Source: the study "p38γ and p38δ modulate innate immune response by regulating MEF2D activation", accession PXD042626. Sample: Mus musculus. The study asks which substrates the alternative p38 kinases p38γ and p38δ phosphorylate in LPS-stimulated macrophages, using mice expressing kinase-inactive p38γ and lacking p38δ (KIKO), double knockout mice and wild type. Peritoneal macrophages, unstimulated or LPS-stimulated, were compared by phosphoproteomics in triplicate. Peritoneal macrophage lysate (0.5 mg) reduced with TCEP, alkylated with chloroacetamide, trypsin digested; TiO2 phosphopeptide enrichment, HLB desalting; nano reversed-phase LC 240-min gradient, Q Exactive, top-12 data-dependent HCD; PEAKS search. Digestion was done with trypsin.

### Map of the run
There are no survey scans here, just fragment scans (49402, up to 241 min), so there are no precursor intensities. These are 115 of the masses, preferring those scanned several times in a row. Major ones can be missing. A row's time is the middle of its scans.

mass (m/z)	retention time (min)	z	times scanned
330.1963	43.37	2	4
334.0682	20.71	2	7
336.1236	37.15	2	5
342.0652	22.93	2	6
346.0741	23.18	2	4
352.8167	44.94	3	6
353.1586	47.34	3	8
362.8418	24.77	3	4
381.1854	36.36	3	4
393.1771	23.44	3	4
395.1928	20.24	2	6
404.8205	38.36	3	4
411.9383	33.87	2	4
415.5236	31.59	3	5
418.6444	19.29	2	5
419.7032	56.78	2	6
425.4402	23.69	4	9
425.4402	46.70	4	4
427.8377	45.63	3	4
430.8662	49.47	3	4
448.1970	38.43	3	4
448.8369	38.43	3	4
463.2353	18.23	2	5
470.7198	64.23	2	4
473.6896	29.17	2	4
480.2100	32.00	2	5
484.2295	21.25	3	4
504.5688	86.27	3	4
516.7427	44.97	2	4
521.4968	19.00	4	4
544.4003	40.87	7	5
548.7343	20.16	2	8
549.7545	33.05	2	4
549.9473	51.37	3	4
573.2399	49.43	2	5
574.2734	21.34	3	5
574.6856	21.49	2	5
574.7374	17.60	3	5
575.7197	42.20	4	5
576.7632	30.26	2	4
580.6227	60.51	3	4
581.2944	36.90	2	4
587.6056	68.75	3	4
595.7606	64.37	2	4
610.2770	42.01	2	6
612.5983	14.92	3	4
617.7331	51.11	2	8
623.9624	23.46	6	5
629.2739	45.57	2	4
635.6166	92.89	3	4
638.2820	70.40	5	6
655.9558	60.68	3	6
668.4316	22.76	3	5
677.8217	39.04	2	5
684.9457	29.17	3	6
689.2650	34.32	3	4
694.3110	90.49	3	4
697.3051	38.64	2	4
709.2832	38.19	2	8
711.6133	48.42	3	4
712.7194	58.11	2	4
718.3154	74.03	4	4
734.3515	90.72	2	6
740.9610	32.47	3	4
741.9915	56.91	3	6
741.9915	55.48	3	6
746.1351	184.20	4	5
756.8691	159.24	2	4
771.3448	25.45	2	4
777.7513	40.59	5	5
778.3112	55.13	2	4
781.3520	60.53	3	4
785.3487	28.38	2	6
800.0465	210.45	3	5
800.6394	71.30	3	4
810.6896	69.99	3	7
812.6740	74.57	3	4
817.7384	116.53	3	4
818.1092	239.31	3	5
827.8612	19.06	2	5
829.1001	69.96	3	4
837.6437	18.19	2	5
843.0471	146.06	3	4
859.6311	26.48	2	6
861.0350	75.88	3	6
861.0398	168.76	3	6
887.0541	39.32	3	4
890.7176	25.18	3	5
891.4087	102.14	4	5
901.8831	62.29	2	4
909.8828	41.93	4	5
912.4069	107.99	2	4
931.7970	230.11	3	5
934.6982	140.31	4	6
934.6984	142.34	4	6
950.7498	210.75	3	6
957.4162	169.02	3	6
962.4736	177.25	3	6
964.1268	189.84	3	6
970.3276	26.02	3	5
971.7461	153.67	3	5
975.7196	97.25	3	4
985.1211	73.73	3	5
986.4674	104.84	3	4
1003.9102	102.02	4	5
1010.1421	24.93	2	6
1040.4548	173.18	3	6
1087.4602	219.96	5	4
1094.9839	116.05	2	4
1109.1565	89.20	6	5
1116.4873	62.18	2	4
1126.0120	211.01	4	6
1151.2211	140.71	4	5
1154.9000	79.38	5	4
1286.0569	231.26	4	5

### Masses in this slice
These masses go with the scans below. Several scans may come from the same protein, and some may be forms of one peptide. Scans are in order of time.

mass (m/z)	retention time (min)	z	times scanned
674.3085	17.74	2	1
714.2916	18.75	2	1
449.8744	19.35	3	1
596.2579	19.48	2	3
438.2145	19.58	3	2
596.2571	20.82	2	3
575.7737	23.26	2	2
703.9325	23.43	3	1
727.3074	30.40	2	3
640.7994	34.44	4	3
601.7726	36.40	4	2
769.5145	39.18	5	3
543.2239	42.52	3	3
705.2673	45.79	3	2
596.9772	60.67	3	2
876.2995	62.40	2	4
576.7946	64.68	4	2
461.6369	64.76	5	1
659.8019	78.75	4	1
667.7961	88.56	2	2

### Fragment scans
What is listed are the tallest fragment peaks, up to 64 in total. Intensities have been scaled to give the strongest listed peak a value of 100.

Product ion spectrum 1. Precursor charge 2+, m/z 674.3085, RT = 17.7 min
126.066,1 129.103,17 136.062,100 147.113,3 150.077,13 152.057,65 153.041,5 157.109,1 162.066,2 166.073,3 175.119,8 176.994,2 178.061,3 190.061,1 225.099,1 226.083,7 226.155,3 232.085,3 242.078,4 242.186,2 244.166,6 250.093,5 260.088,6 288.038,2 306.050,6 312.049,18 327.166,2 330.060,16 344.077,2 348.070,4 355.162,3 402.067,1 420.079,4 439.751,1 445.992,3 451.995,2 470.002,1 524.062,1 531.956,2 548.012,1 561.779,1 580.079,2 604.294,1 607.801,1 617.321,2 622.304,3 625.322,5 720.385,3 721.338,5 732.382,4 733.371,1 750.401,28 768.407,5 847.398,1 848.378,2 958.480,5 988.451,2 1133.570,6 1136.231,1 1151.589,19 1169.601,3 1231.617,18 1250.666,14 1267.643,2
Interpretation: RHSS[+79.9663]PSSPTSPK
Confidence in the match: 0.30
Runners-up: RHSSPSS[+79.9663]PTSPK (prob. 0.15); RHS[+79.9663]SPSSPTSPK (prob. 0.15); RHSSPSSPTS[+79.9663]PK (prob. 0.10)
The fragments leave the site open.
Protein: Cyclin-dependent kinase 14 (Cdk14, O35495), if the peptide is right
Marked peaks for the leading candidate:
129.103 → y1-H2O
147.113 → y1
226.155 → y2-H2O
244.166 → y2
625.322 → prec-H3PO4²⁺
721.338 → b7-H3PO4

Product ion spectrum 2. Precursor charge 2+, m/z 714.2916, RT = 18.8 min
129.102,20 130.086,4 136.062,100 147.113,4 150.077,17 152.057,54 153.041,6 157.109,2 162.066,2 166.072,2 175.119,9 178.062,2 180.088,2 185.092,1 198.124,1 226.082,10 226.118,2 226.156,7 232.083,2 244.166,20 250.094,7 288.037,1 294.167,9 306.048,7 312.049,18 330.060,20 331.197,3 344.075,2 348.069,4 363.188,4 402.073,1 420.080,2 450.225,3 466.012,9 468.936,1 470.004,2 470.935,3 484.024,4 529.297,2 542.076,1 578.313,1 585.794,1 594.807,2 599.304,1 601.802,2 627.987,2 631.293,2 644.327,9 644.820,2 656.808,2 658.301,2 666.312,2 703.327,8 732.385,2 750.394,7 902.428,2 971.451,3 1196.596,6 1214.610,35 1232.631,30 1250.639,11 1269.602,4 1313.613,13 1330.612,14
Interpretation: RHS[+79.9663]SPSS[+79.9663]PTSPK
Confidence in the match: 0.30
Runners-up: RHS[+79.9663]SPS[+79.9663]SPTSPK (prob. 0.15); RHSS[+79.9663]PSS[+79.9663]PTSPK (prob. 0.15); RHSS[+79.9663]PS[+79.9663]SPTSPK (prob. 0.10)
The fragments leave the site open.
Protein: Cyclin-dependent kinase 14 (Cdk14, O35495), if the peptide is right
Marked peaks for the leading candidate:
129.102 → y1-H2O
130.086 → y1-NH3
147.113 → y1
226.156 → y2-H2O
244.166 → y2
294.167 → b2
331.197 → y3
363.188 → b3-H3PO4
450.225 → b4-H3PO4
529.297 → y5

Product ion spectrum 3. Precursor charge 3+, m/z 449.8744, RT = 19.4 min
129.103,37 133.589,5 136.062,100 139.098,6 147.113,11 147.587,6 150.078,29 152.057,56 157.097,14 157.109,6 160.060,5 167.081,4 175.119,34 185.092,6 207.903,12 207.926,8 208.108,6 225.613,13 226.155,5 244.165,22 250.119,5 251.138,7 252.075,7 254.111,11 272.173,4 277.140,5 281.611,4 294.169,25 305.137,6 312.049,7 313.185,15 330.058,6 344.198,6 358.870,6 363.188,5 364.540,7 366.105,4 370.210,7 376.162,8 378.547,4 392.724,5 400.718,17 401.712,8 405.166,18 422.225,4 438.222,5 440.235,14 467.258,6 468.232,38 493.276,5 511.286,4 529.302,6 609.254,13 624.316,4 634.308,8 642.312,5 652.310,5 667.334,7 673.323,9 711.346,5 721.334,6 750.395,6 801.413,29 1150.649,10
Interpretation: RHSSPSSPTS[+79.9663]PK
Confidence in the match: 0.75
Runners-up: RHSSPSS[+79.9663]PTSPK (prob. 0.15)
The fragments leave the site open.
Protein: Cyclin-dependent kinase 14 (Cdk14, O35495)
Marked peaks for the leading candidate:
129.103 → y1-H2O
147.113 → y1
147.587 → b2²⁺
157.097 → y3-H3PO4²⁺
225.613 → b4-H2O²⁺
226.155 → y2-H2O
244.165 → y2
277.140 → b2-NH3
294.169 → b2
305.137 → y5²⁺
313.185 → y3-H3PO4
363.188 → b3-H2O
366.105 → internal PTS[+79.9663]
440.235 → a4
468.232 → b4
511.286 → y5-H3PO4
609.254 → y5
624.316 → a6
634.308 → b6-H2O
652.310 → b6
721.334 → b7-H2O

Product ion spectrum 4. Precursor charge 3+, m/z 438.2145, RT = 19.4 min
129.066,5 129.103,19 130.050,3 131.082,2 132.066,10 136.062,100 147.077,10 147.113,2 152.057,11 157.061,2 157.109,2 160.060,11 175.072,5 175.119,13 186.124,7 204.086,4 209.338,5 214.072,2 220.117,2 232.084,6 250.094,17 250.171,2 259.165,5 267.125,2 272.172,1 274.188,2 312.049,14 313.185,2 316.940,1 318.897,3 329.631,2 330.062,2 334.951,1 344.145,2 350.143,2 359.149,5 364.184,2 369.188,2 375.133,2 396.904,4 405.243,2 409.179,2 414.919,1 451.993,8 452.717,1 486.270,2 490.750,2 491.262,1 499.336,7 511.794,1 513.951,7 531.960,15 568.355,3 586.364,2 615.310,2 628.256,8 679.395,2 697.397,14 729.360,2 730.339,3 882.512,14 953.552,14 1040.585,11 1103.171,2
Interpretation: SSSAGKES[+79.9663]PKVR
Confidence in the match: 0.98
Runners-up: n/a
Protein: Cyclin-dependent kinase 14 (Cdk14, O35495)
Marked peaks:
147.077 → a2
157.061 → b2-H2O
157.109 → y1-H2O
175.072 → b2
175.119 → y1
250.171 → y4²⁺
274.188 → y2
490.750 → y8²⁺
499.336 → y4
568.355 → y5-H3PO4
697.397 → y6-H3PO4
882.512 → y8-H3PO4
953.552 → y9-H3PO4
1040.585 → y10-H3PO4

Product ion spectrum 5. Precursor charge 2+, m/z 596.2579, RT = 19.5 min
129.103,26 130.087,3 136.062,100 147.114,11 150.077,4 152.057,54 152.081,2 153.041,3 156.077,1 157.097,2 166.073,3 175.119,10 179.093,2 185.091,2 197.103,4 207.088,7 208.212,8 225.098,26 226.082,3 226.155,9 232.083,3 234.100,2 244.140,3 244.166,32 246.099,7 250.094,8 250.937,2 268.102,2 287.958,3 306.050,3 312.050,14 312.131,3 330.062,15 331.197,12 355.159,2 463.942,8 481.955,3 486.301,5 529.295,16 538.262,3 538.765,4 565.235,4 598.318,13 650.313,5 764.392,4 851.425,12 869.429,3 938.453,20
Interpretation: HSSPSS[+79.9663]PTSPK
Confidence in the match: 0.90
Runners-up: HSSPS[+79.9663]SPTSPK (prob. 0.05)
The fragments leave the site open.
Protein: Cyclin-dependent kinase 14 (Cdk14, O35495)
Marked peaks for the leading candidate:
129.103 → y1-H2O
130.087 → y1-NH3
147.114 → y1
197.103 → a2
207.088 → b2-H2O
225.098 → b2
226.155 → y2-H2O
244.166 → y2
312.131 → b3
331.197 → y3
529.295 → y5
565.235 → b6-H3PO4
598.318 → y6-H3PO4
869.429 → y9-H3PO4

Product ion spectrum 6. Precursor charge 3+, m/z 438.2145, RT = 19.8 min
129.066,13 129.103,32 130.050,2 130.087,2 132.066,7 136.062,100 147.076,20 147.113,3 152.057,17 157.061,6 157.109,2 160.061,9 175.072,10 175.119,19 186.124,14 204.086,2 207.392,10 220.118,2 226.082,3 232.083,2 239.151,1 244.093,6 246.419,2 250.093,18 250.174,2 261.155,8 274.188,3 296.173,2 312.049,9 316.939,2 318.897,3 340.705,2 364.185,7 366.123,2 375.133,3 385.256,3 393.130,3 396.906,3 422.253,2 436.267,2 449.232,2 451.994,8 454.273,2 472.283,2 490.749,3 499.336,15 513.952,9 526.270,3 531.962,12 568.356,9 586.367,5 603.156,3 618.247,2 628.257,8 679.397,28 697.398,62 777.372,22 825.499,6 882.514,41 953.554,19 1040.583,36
Same precursor as scan 4 and at about the same time. Recurring here: that scan's b2, y1, y2, y4, y4²⁺ and y8²⁺.
Interpretation: SSSAGKES[+79.9663]PKVR
Confidence in the match: 0.99
Runners-up: n/a
Protein: Cyclin-dependent kinase 14 (Cdk14, O35495)
Marked peaks:
129.066 → internal AG
147.076 → a2
157.061 → b2-H2O
157.109 → y1-H2O
175.072 → b2
175.119 → y1
186.124 → internal GK
244.093 → b3-H2O
250.174 → y4²⁺
274.188 → y2
385.256 → y3-NH3
490.749 → y8²⁺
499.336 → y4
526.270 → y9²⁺
568.356 → y5-H3PO4
697.398 → y6-H3PO4
777.372 → y6-H2O
825.499 → y7-H3PO4
882.514 → y8-H3PO4
953.554 → y9-H3PO4
1040.583 → y10-H3PO4

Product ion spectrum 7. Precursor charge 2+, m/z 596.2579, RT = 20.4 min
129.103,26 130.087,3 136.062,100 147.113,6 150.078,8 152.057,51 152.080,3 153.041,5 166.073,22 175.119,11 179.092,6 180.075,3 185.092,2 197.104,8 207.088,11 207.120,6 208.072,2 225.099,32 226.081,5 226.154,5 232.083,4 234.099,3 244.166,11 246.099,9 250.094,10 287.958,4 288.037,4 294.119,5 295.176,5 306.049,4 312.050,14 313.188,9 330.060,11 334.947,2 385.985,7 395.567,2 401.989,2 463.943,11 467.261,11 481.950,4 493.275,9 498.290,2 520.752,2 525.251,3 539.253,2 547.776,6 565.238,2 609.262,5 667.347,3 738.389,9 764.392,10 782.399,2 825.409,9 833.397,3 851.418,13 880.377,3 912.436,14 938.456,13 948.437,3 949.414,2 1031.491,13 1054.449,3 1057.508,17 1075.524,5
Same precursor as scan 5. A modification may sit on another residue here, which would move the fragments between the two sites. The peaks in common include scan 5's b2, y1 and y2.
Interpretation: HSSPSSPTS[+79.9663]PK
Confidence in the match: 0.85
Runners-up: HSSPSSPT[+79.9663]SPK (prob. 0.05)
The fragments leave the site open.
Protein: Cyclin-dependent kinase 14 (Cdk14, O35495)
Marked peaks for the leading candidate:
129.103 → y1-H2O
130.087 → y1-NH3
147.113 → y1
197.104 → a2
207.088 → b2-H2O
225.099 → b2
226.154 → y2-H2O
244.166 → y2
294.119 → b3-H2O
313.188 → y3-H3PO4
565.238 → b6-H2O
609.262 → y5
782.399 → y8-H3PO4
880.377 → y8
949.414 → y9-H2O
1054.449 → y10

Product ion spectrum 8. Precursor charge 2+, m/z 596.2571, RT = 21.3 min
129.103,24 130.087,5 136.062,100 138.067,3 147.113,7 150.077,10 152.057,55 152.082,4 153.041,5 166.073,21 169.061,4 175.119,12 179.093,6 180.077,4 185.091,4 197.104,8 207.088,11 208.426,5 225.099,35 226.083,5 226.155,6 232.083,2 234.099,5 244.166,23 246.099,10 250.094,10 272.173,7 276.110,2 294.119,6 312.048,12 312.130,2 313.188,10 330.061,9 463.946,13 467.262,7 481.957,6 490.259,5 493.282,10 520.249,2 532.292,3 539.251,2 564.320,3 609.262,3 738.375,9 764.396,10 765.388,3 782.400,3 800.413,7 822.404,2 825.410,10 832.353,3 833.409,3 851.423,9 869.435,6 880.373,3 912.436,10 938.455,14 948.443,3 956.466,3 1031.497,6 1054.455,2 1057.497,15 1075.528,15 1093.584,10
Same precursor as scan 5, but 2 min later. A modification may sit on another residue here, which would move the fragments between the two sites. The peaks in common include that scan's b2, b3, y1 and y2.
Interpretation: HSSPSSPTS[+79.9663]PK
Confidence in the match: 0.85
Runners-up: HSSPSSPT[+79.9663]SPK (prob. 0.05)
The fragments leave the site open.
Protein: Cyclin-dependent kinase 14 (Cdk14, O35495)
Marked peaks for the leading candidate:
129.103 → y1-H2O
130.087 → y1-NH3
147.113 → y1
197.104 → a2
207.088 → b2-H2O
225.099 → b2
226.155 → y2-H2O
244.166 → y2
294.119 → b3-H2O
312.130 → b3
313.188 → y3-H3PO4
609.262 → y5
782.400 → y8-H3PO4
869.435 → y9-H3PO4
956.466 → y10-H3PO4
1054.455 → y10

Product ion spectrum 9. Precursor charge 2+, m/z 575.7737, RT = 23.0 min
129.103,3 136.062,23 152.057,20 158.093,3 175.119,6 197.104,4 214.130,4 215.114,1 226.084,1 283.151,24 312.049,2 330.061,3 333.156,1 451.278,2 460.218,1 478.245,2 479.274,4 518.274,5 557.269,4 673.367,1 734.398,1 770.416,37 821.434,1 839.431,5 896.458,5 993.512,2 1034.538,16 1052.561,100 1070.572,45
Interpretation: RGS[+79.9663]PVPASSGR
Confidence in the match: 0.99
Runners-up: n/a
Protein: Ribosomal protein S6 kinase alpha-4 (Rps6ka4, Q9Z2B9)
Marked peaks:
158.093 → y1-NH3
175.119 → y1
197.104 → b2-NH3
214.130 → b2
215.114 → y2-NH3
283.151 → b3-H3PO4
460.218 → y5-NH3
479.274 → b5-H3PO4
557.269 → y6-NH3
673.367 → y7
734.398 → b8-H3PO4
770.416 → y8
821.434 → b9-H3PO4
839.431 → y9-H3PO4
896.458 → y10-H3PO4

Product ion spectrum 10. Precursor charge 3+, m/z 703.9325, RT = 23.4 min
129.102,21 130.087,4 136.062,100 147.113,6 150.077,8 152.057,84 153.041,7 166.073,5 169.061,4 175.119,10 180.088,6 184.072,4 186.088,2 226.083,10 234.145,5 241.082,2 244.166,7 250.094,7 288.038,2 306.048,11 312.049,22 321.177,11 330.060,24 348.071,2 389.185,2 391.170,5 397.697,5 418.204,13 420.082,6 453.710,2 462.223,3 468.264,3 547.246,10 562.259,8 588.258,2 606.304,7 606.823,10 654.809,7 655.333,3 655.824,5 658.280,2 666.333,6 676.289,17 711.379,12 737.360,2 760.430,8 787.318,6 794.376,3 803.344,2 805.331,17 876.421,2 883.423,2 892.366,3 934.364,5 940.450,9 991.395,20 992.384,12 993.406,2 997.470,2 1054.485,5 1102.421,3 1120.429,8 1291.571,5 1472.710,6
Interpretation: RKGS[+79.9663]GS[+79.9663]EQEGEEEEGGER
Confidence in the match: 0.99
Runners-up: n/a
Protein: RNA polymerase-associated protein CTR9 homolog (Ctr9, Q62018)
Marked peaks:
175.119 → y1
418.204 → y4
468.264 → b5-H3PO4
547.246 → y5
658.280 → y6-H2O
676.289 → y6
787.318 → y7-H2O
805.331 → y7
892.366 → b8-H3PO4
991.395 → y9
1102.421 → y10-H2O
1120.429 → y10

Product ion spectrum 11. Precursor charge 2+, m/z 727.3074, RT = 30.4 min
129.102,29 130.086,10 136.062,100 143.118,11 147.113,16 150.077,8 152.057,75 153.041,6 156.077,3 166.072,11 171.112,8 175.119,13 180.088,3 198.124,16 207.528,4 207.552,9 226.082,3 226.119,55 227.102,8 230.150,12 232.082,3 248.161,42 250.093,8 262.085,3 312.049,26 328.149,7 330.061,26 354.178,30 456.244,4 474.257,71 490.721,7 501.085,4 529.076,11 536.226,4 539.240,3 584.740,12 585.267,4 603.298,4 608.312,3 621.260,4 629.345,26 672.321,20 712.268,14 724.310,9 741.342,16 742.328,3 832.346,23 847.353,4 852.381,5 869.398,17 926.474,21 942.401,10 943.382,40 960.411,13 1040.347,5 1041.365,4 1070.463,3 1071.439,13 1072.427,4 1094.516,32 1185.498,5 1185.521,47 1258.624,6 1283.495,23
Interpretation: VAPQQC[+57.0215]S[+79.9663]EPETK
Confidence in the match: 0.99
Runners-up: n/a
Protein: Rab-like protein 6 (Rabl6, Q5U3K5)
Marked peaks:
129.102 → y1-H2O
130.086 → y1-NH3
143.118 → a2
147.113 → y1
171.112 → b2
230.150 → y2-H2O
248.161 → y2
328.149 → internal PET
354.178 → internal PQQ
456.244 → y4-H2O
474.257 → y4
603.298 → y5
672.321 → y6-H3PO4
832.346 → y7-H3PO4
960.411 → y8-H3PO4
1041.365 → y8-NH3
1185.521 → y10-H3PO4
1283.495 → y10

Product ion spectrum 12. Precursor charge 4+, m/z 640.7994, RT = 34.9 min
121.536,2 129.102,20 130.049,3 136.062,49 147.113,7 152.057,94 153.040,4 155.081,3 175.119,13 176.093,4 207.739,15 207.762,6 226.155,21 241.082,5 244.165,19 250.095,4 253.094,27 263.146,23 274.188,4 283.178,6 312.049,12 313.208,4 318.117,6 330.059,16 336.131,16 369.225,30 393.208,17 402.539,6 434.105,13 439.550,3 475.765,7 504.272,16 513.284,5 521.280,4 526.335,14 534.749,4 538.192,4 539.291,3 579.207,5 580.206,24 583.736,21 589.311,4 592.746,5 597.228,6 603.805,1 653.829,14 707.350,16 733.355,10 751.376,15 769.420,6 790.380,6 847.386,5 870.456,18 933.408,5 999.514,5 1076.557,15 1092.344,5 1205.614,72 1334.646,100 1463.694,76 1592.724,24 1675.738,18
Interpretation: RRPPKGEEGS[+79.9663]EEEETENGPKPK
Confidence in the match: 0.98
Runners-up: n/a
Protein: RNA polymerase-associated protein CTR9 homolog (Ctr9, Q62018)
Marked peaks:
129.102 → y1-H2O
147.113 → y1
226.155 → y2-H2O
244.165 → y2
283.178 → internal PKG
313.208 → b2
475.765 → b8²⁺
504.272 → b9²⁺
526.335 → y5
769.420 → y7
847.386 → b15-H3PO4²⁺
999.514 → y9
1076.557 → b10-H3PO4
1334.646 → b12-H3PO4
1463.694 → b13-H3PO4
1592.724 → b14-H3PO4

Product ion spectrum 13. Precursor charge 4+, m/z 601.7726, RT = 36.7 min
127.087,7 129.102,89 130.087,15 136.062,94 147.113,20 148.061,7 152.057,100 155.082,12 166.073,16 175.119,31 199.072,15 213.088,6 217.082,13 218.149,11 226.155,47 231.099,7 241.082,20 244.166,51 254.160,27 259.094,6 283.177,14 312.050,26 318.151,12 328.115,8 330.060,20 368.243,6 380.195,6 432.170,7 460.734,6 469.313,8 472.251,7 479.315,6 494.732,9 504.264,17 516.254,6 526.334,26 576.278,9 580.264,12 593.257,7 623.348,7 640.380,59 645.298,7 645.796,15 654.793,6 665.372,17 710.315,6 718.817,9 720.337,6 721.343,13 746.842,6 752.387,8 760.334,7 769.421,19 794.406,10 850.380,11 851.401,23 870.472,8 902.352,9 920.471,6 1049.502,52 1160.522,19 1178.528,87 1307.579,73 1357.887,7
Against scan 12, the neutral mass is about 156.11 Da lighter. Recurring here: that scan's y1, y2, y5 and y7.
Interpretation: RPPKGEEGS[+79.9663]EEEETENGPKPK
Confidence in the match: 0.99
Runners-up: n/a
Protein: RNA polymerase-associated protein CTR9 homolog (Ctr9, Q62018)
Marked peaks:
129.102 → y1-H2O
130.087 → y1-NH3
147.113 → y1
226.155 → y2-H2O
244.166 → y2
254.160 → b2
283.177 → internal PKG
460.734 → b9-H3PO4²⁺
469.313 → y4
479.315 → b4
526.334 → y5
623.348 → y6-NH3
640.380 → y6
665.372 → b6
718.817 → b13-H3PO4²⁺
752.387 → y7-NH3
769.421 → y7
794.406 → b7
870.472 → y8
920.471 → b9-H3PO4
1049.502 → b10-H3PO4
1178.528 → b11-H3PO4
1307.579 → b12-H3PO4

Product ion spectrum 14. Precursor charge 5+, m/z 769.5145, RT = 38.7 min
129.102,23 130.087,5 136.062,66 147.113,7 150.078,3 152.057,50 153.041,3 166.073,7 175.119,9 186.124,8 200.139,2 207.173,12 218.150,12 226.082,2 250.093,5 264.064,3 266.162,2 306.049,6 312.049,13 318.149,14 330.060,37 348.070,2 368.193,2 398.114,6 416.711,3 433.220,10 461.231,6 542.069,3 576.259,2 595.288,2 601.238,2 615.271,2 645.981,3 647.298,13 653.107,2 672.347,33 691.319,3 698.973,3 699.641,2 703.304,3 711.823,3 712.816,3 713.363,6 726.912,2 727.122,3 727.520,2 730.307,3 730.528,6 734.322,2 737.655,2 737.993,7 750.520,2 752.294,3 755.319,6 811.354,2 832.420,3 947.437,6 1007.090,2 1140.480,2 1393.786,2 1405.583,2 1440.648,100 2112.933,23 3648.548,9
Interpretation: none found

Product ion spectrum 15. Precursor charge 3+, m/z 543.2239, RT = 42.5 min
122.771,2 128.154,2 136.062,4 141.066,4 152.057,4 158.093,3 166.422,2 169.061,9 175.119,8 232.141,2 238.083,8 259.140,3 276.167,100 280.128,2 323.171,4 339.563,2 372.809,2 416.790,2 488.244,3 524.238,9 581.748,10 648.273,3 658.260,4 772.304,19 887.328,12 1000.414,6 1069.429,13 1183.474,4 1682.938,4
Interpretation: ANS[+79.9663]LDNERC[+57.0215]PDTR
Confidence in the match: 0.99
Runners-up: n/a
Protein: Phosphofurin acidic cluster sorting protein 2 (Pacs2, Q3V3Q7)
Marked peaks:
158.093 → a2
169.061 → b2-NH3
175.119 → y1
259.140 → y2-NH3
276.167 → y2
488.244 → y4
524.238 → y8²⁺
581.748 → y9²⁺
648.273 → y5

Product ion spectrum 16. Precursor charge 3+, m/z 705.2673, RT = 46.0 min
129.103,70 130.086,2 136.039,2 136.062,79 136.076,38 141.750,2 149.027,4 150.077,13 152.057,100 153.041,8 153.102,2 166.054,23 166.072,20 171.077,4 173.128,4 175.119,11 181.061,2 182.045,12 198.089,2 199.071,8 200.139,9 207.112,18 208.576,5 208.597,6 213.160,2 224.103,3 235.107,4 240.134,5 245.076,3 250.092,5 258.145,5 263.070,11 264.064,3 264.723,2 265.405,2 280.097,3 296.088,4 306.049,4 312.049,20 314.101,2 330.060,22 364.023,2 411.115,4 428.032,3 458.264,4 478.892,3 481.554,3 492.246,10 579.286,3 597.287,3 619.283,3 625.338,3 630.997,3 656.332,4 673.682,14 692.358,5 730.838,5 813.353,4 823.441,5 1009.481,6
Interpretation: YAKESLKEEDES[+79.9663]DDDNM[+15.9949]
Confidence in the match: 0.90
Runners-up: n/a
Protein: Proteasome subunit alpha type-3 (Psma3, O70435)
Marked peaks:
136.076 → immonium Y
166.054 → y1
207.112 → a2
235.107 → b2
263.070 → y2-NH3
280.097 → y2
492.246 → b4
579.286 → b5
597.287 → b10²⁺
692.358 → b6

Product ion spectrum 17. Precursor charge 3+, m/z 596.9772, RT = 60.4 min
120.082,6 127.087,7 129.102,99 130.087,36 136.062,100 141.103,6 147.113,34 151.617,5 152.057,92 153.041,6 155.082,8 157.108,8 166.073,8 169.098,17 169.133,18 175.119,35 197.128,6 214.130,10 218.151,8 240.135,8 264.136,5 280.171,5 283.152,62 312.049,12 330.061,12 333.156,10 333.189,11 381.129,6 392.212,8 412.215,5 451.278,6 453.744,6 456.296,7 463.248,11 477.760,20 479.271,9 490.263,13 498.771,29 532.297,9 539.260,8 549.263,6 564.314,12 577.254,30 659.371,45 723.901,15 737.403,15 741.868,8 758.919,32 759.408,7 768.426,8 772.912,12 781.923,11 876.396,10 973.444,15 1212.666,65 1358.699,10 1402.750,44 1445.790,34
Interpretation: RGS[+79.9663]PVPASSGRLPASAAK
Confidence in the match: 0.90
Runners-up: n/a
Protein: Ribosomal protein S6 kinase alpha-4 (Rps6ka4, Q9Z2B9)
Marked peaks:
129.102 → y1-H2O
130.087 → y1-NH3
147.113 → y1
214.130 → b2
218.151 → y2
283.152 → b3-H3PO4
381.129 → b3
479.271 → y10²⁺
564.314 → prec-H3PO4³⁺
577.254 → b5
737.403 → b16-H3PO4²⁺
741.868 → b15-H2O²⁺
772.912 → b17-H3PO4²⁺
1212.666 → y13
1402.750 → b15-H3PO4

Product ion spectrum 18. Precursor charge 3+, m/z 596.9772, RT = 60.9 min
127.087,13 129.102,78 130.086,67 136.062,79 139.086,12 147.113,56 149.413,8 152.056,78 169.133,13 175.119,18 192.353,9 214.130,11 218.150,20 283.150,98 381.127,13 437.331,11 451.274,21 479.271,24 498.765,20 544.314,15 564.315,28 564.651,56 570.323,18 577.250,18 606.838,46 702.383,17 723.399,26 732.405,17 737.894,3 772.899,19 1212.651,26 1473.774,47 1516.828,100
Same precursor as scan 17 and at about the same time. The peaks in common include scan 17's b2, b3, b5, y1, y2 and y10²⁺.
Interpretation: RGS[+79.9663]PVPASSGRLPASAAK
Confidence in the match: 0.90
Runners-up: n/a
Protein: Ribosomal protein S6 kinase alpha-4 (Rps6ka4, Q9Z2B9)
Marked peaks:
129.102 → y1-H2O
130.086 → y1-NH3
147.113 → y1
214.130 → b2
218.150 → y2
283.150 → b3-H3PO4
381.127 → b3
479.271 → y10²⁺
544.314 → y6
564.315 → prec-H3PO4³⁺
564.651 → prec-H3PO4³⁺ isotope
577.250 → b5
606.838 → y13²⁺
1473.774 → b16-H3PO4

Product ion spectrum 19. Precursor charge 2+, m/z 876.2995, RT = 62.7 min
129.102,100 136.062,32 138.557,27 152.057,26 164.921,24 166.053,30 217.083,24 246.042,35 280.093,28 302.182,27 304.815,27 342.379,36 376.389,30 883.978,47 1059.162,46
Interpretation: ESLKEEDES[+79.9663]DDDNM[+15.9949]
Confidence in the match: 0.45
Runners-up: ES[+79.9663]LKEEDESDDDNM[+15.9949] (prob. 0.10)
The fragments leave the site open.
Protein: Proteasome subunit alpha type-3 (Psma3, O70435), if the peptide is right
Marked peaks for the leading candidate:
166.053 → y1
217.083 → b2
280.093 → y2

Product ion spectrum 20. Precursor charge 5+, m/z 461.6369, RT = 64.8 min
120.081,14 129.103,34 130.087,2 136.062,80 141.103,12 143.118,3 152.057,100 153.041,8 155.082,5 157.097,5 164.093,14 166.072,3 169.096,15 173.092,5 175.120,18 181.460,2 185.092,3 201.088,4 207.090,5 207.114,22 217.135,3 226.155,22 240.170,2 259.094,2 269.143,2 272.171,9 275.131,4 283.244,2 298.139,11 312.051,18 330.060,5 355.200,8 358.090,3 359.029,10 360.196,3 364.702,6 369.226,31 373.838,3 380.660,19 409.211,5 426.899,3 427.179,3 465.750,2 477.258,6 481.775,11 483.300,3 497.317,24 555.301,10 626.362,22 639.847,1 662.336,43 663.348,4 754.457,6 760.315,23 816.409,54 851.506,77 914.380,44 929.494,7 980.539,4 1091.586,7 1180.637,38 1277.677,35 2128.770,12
Interpretation: IHRAS[+79.9663]DPGLPAEEPKEKPPR
Confidence in the match: 0.99
Runners-up: n/a
Protein: Multifunctional protein CAD (Cad, B2RQC6)
Marked peaks:
141.103 → internal PA-CO
155.082 → internal PG
169.096 → internal PA
173.092 → internal AE-CO
175.120 → y1
201.088 → internal AE
226.155 → internal PK
259.094 → internal EE
272.171 → y2
298.139 → internal PAE
355.200 → internal EPK
369.226 → y3
380.660 → b6²⁺
427.179 → internal PAEE
481.775 → y8-H2O²⁺
497.317 → y4
555.301 → y9²⁺
626.362 → y5
662.336 → b6-H3PO4
754.457 → y6
760.315 → b6
816.409 → b8-H3PO4
851.506 → y7
914.380 → b8
929.494 → b9-H3PO4
980.539 → y8
1091.586 → y9-H2O
1180.637 → y10
1277.677 → y11

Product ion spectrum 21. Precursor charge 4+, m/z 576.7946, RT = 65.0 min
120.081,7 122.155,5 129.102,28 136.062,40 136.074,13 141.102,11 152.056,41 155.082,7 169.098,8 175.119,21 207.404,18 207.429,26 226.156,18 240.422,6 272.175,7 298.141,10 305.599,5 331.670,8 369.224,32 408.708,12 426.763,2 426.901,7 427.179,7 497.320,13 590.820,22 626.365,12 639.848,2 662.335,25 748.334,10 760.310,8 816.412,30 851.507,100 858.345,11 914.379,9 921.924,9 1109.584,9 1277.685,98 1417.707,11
Same neutral mass as scan 20, in a different charge state and at about the same time. Shared peaks include scan 20's b8, y1, y2, y3, y4, y5, y7 and y11.
Interpretation: IHRAS[+79.9663]DPGLPAEEPKEKPPR
Confidence in the match: 0.99
Runners-up: n/a
Protein: Multifunctional protein CAD (Cad, B2RQC6)
Marked peaks:
141.102 → internal PA-CO
155.082 → internal PG
169.098 → internal PA
175.119 → y1
226.156 → internal PK
272.175 → y2
298.141 → internal PAE
331.670 → b6-H3PO4²⁺
369.224 → y3
408.708 → b8-H3PO4²⁺
427.179 → internal PAEE
497.320 → y4
590.820 → y10²⁺
626.365 → y5
662.335 → b6-H3PO4
760.310 → b6
816.412 → b8-H3PO4
851.507 → y7
914.379 → b8
1109.584 → y9
1277.685 → y11

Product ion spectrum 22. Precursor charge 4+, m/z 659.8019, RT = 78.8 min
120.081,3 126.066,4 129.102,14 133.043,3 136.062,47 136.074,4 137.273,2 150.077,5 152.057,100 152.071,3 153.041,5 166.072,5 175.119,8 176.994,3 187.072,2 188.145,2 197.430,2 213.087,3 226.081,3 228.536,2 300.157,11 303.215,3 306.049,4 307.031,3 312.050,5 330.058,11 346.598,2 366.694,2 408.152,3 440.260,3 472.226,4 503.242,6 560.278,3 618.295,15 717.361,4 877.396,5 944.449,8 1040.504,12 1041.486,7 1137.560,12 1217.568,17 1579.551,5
Interpretation: RNEAFVC[+57.0215]KPDPSPPS[+79.9663]PSEEEKR
Confidence in the match: 0.70
Runners-up: RNEAFVC[+57.0215]KPDPSPPSPS[+79.9663]EEEKR (prob. 0.15)
The fragments leave the site open.
Protein: Protein scribble homolog (Scrib, Q80U72)
Marked peaks for the leading candidate:
120.081 → immonium F
133.043 → immonium C(cam)
175.119 → y1
303.215 → y2
472.226 → y8-H3PO4²⁺
503.242 → b8²⁺
618.295 → b5
717.361 → b6
877.396 → b7
1040.504 → y9-H3PO4
1137.560 → y10-H3PO4
1217.568 → b10

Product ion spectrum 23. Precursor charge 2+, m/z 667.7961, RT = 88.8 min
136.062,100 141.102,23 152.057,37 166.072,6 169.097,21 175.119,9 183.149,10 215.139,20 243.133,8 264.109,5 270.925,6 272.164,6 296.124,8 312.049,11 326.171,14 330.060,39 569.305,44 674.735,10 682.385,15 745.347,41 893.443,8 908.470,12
Interpretation: MQS[+79.9663]PELPAPER
Confidence in the match: 0.85
Runners-up: n/a
Protein: Protein scribble homolog (Scrib, Q80U72)
Marked peaks:
175.119 → y1
569.305 → y5
682.385 → y6
908.470 → y8

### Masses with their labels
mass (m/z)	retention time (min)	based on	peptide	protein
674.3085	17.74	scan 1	RHSS[+79.9663]PSSPTSPK (only a guess)	Cdk14, if the peptide is right
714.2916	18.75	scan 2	RHS[+79.9663]SPSS[+79.9663]PTSPK (only a guess)	Cdk14, if the peptide is right
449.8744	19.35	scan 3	RHSSPSSPTS[+79.9663]PK (site uncertain)	Cdk14
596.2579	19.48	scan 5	HSSPSS[+79.9663]PTSPK (site uncertain)	Cdk14
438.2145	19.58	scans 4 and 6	SSSAGKES[+79.9663]PKVR	Cdk14
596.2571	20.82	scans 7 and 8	HSSPSSPTS[+79.9663]PK (site uncertain)	Cdk14
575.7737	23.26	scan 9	RGS[+79.9663]PVPASSGR	Rps6ka4
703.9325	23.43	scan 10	RKGS[+79.9663]GS[+79.9663]EQEGEEEEGGER	Ctr9
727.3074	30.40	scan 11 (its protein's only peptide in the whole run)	VAPQQC[+57.0215]S[+79.9663]EPETK	Rabl6 (rests on one peptide)
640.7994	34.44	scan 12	RRPPKGEEGS[+79.9663]EEEETENGPKPK	Ctr9
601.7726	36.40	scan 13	RPPKGEEGS[+79.9663]EEEETENGPKPK	Ctr9
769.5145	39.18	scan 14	no label	-
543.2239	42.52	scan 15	ANS[+79.9663]LDNERC[+57.0215]PDTR	Pacs2
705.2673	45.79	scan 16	YAKESLKEEDES[+79.9663]DDDNM[+15.9949]	Psma3
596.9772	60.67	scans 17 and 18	RGS[+79.9663]PVPASSGRLPASAAK	Rps6ka4
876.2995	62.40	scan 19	ESLKEEDES[+79.9663]DDDNM[+15.9949] (only a guess)	Psma3, if the peptide is right
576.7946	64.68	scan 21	IHRAS[+79.9663]DPGLPAEEPKEKPPR	Cad
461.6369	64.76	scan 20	IHRAS[+79.9663]DPGLPAEEPKEKPPR	Cad
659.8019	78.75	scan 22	RNEAFVC[+57.0215]KPDPSPPS[+79.9663]PSEEEKR (site uncertain)	Scrib
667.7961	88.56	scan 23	MQS[+79.9663]PELPAPER	Scrib

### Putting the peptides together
- Scans 3, 4, 5, 6, 7 and 8: 3 peptides of Cyclin-dependent kinase 14 (Cdk14, O35495). These scans cover residues 105-128 of its 469 residues. Scans 1 and 2 may belong here too.
- Scans 9, 17 and 18: 2 peptides of Ribosomal protein S6 kinase alpha-4 (Rps6ka4, Q9Z2B9). These scans cover residues 743-760 of its 773 residues.
- Scans 10, 12 and 13: 3 peptides of RNA polymerase-associated protein CTR9 homolog (Ctr9, Q62018). These scans cover residues 938-955 and 961-982 of its 1173 residues.
- Scans 22 and 23: 2 peptides of Protein scribble homolog (Scrib, Q80U72). These scans cover residues 492-513 and 1483-1493 of its 1665 residues.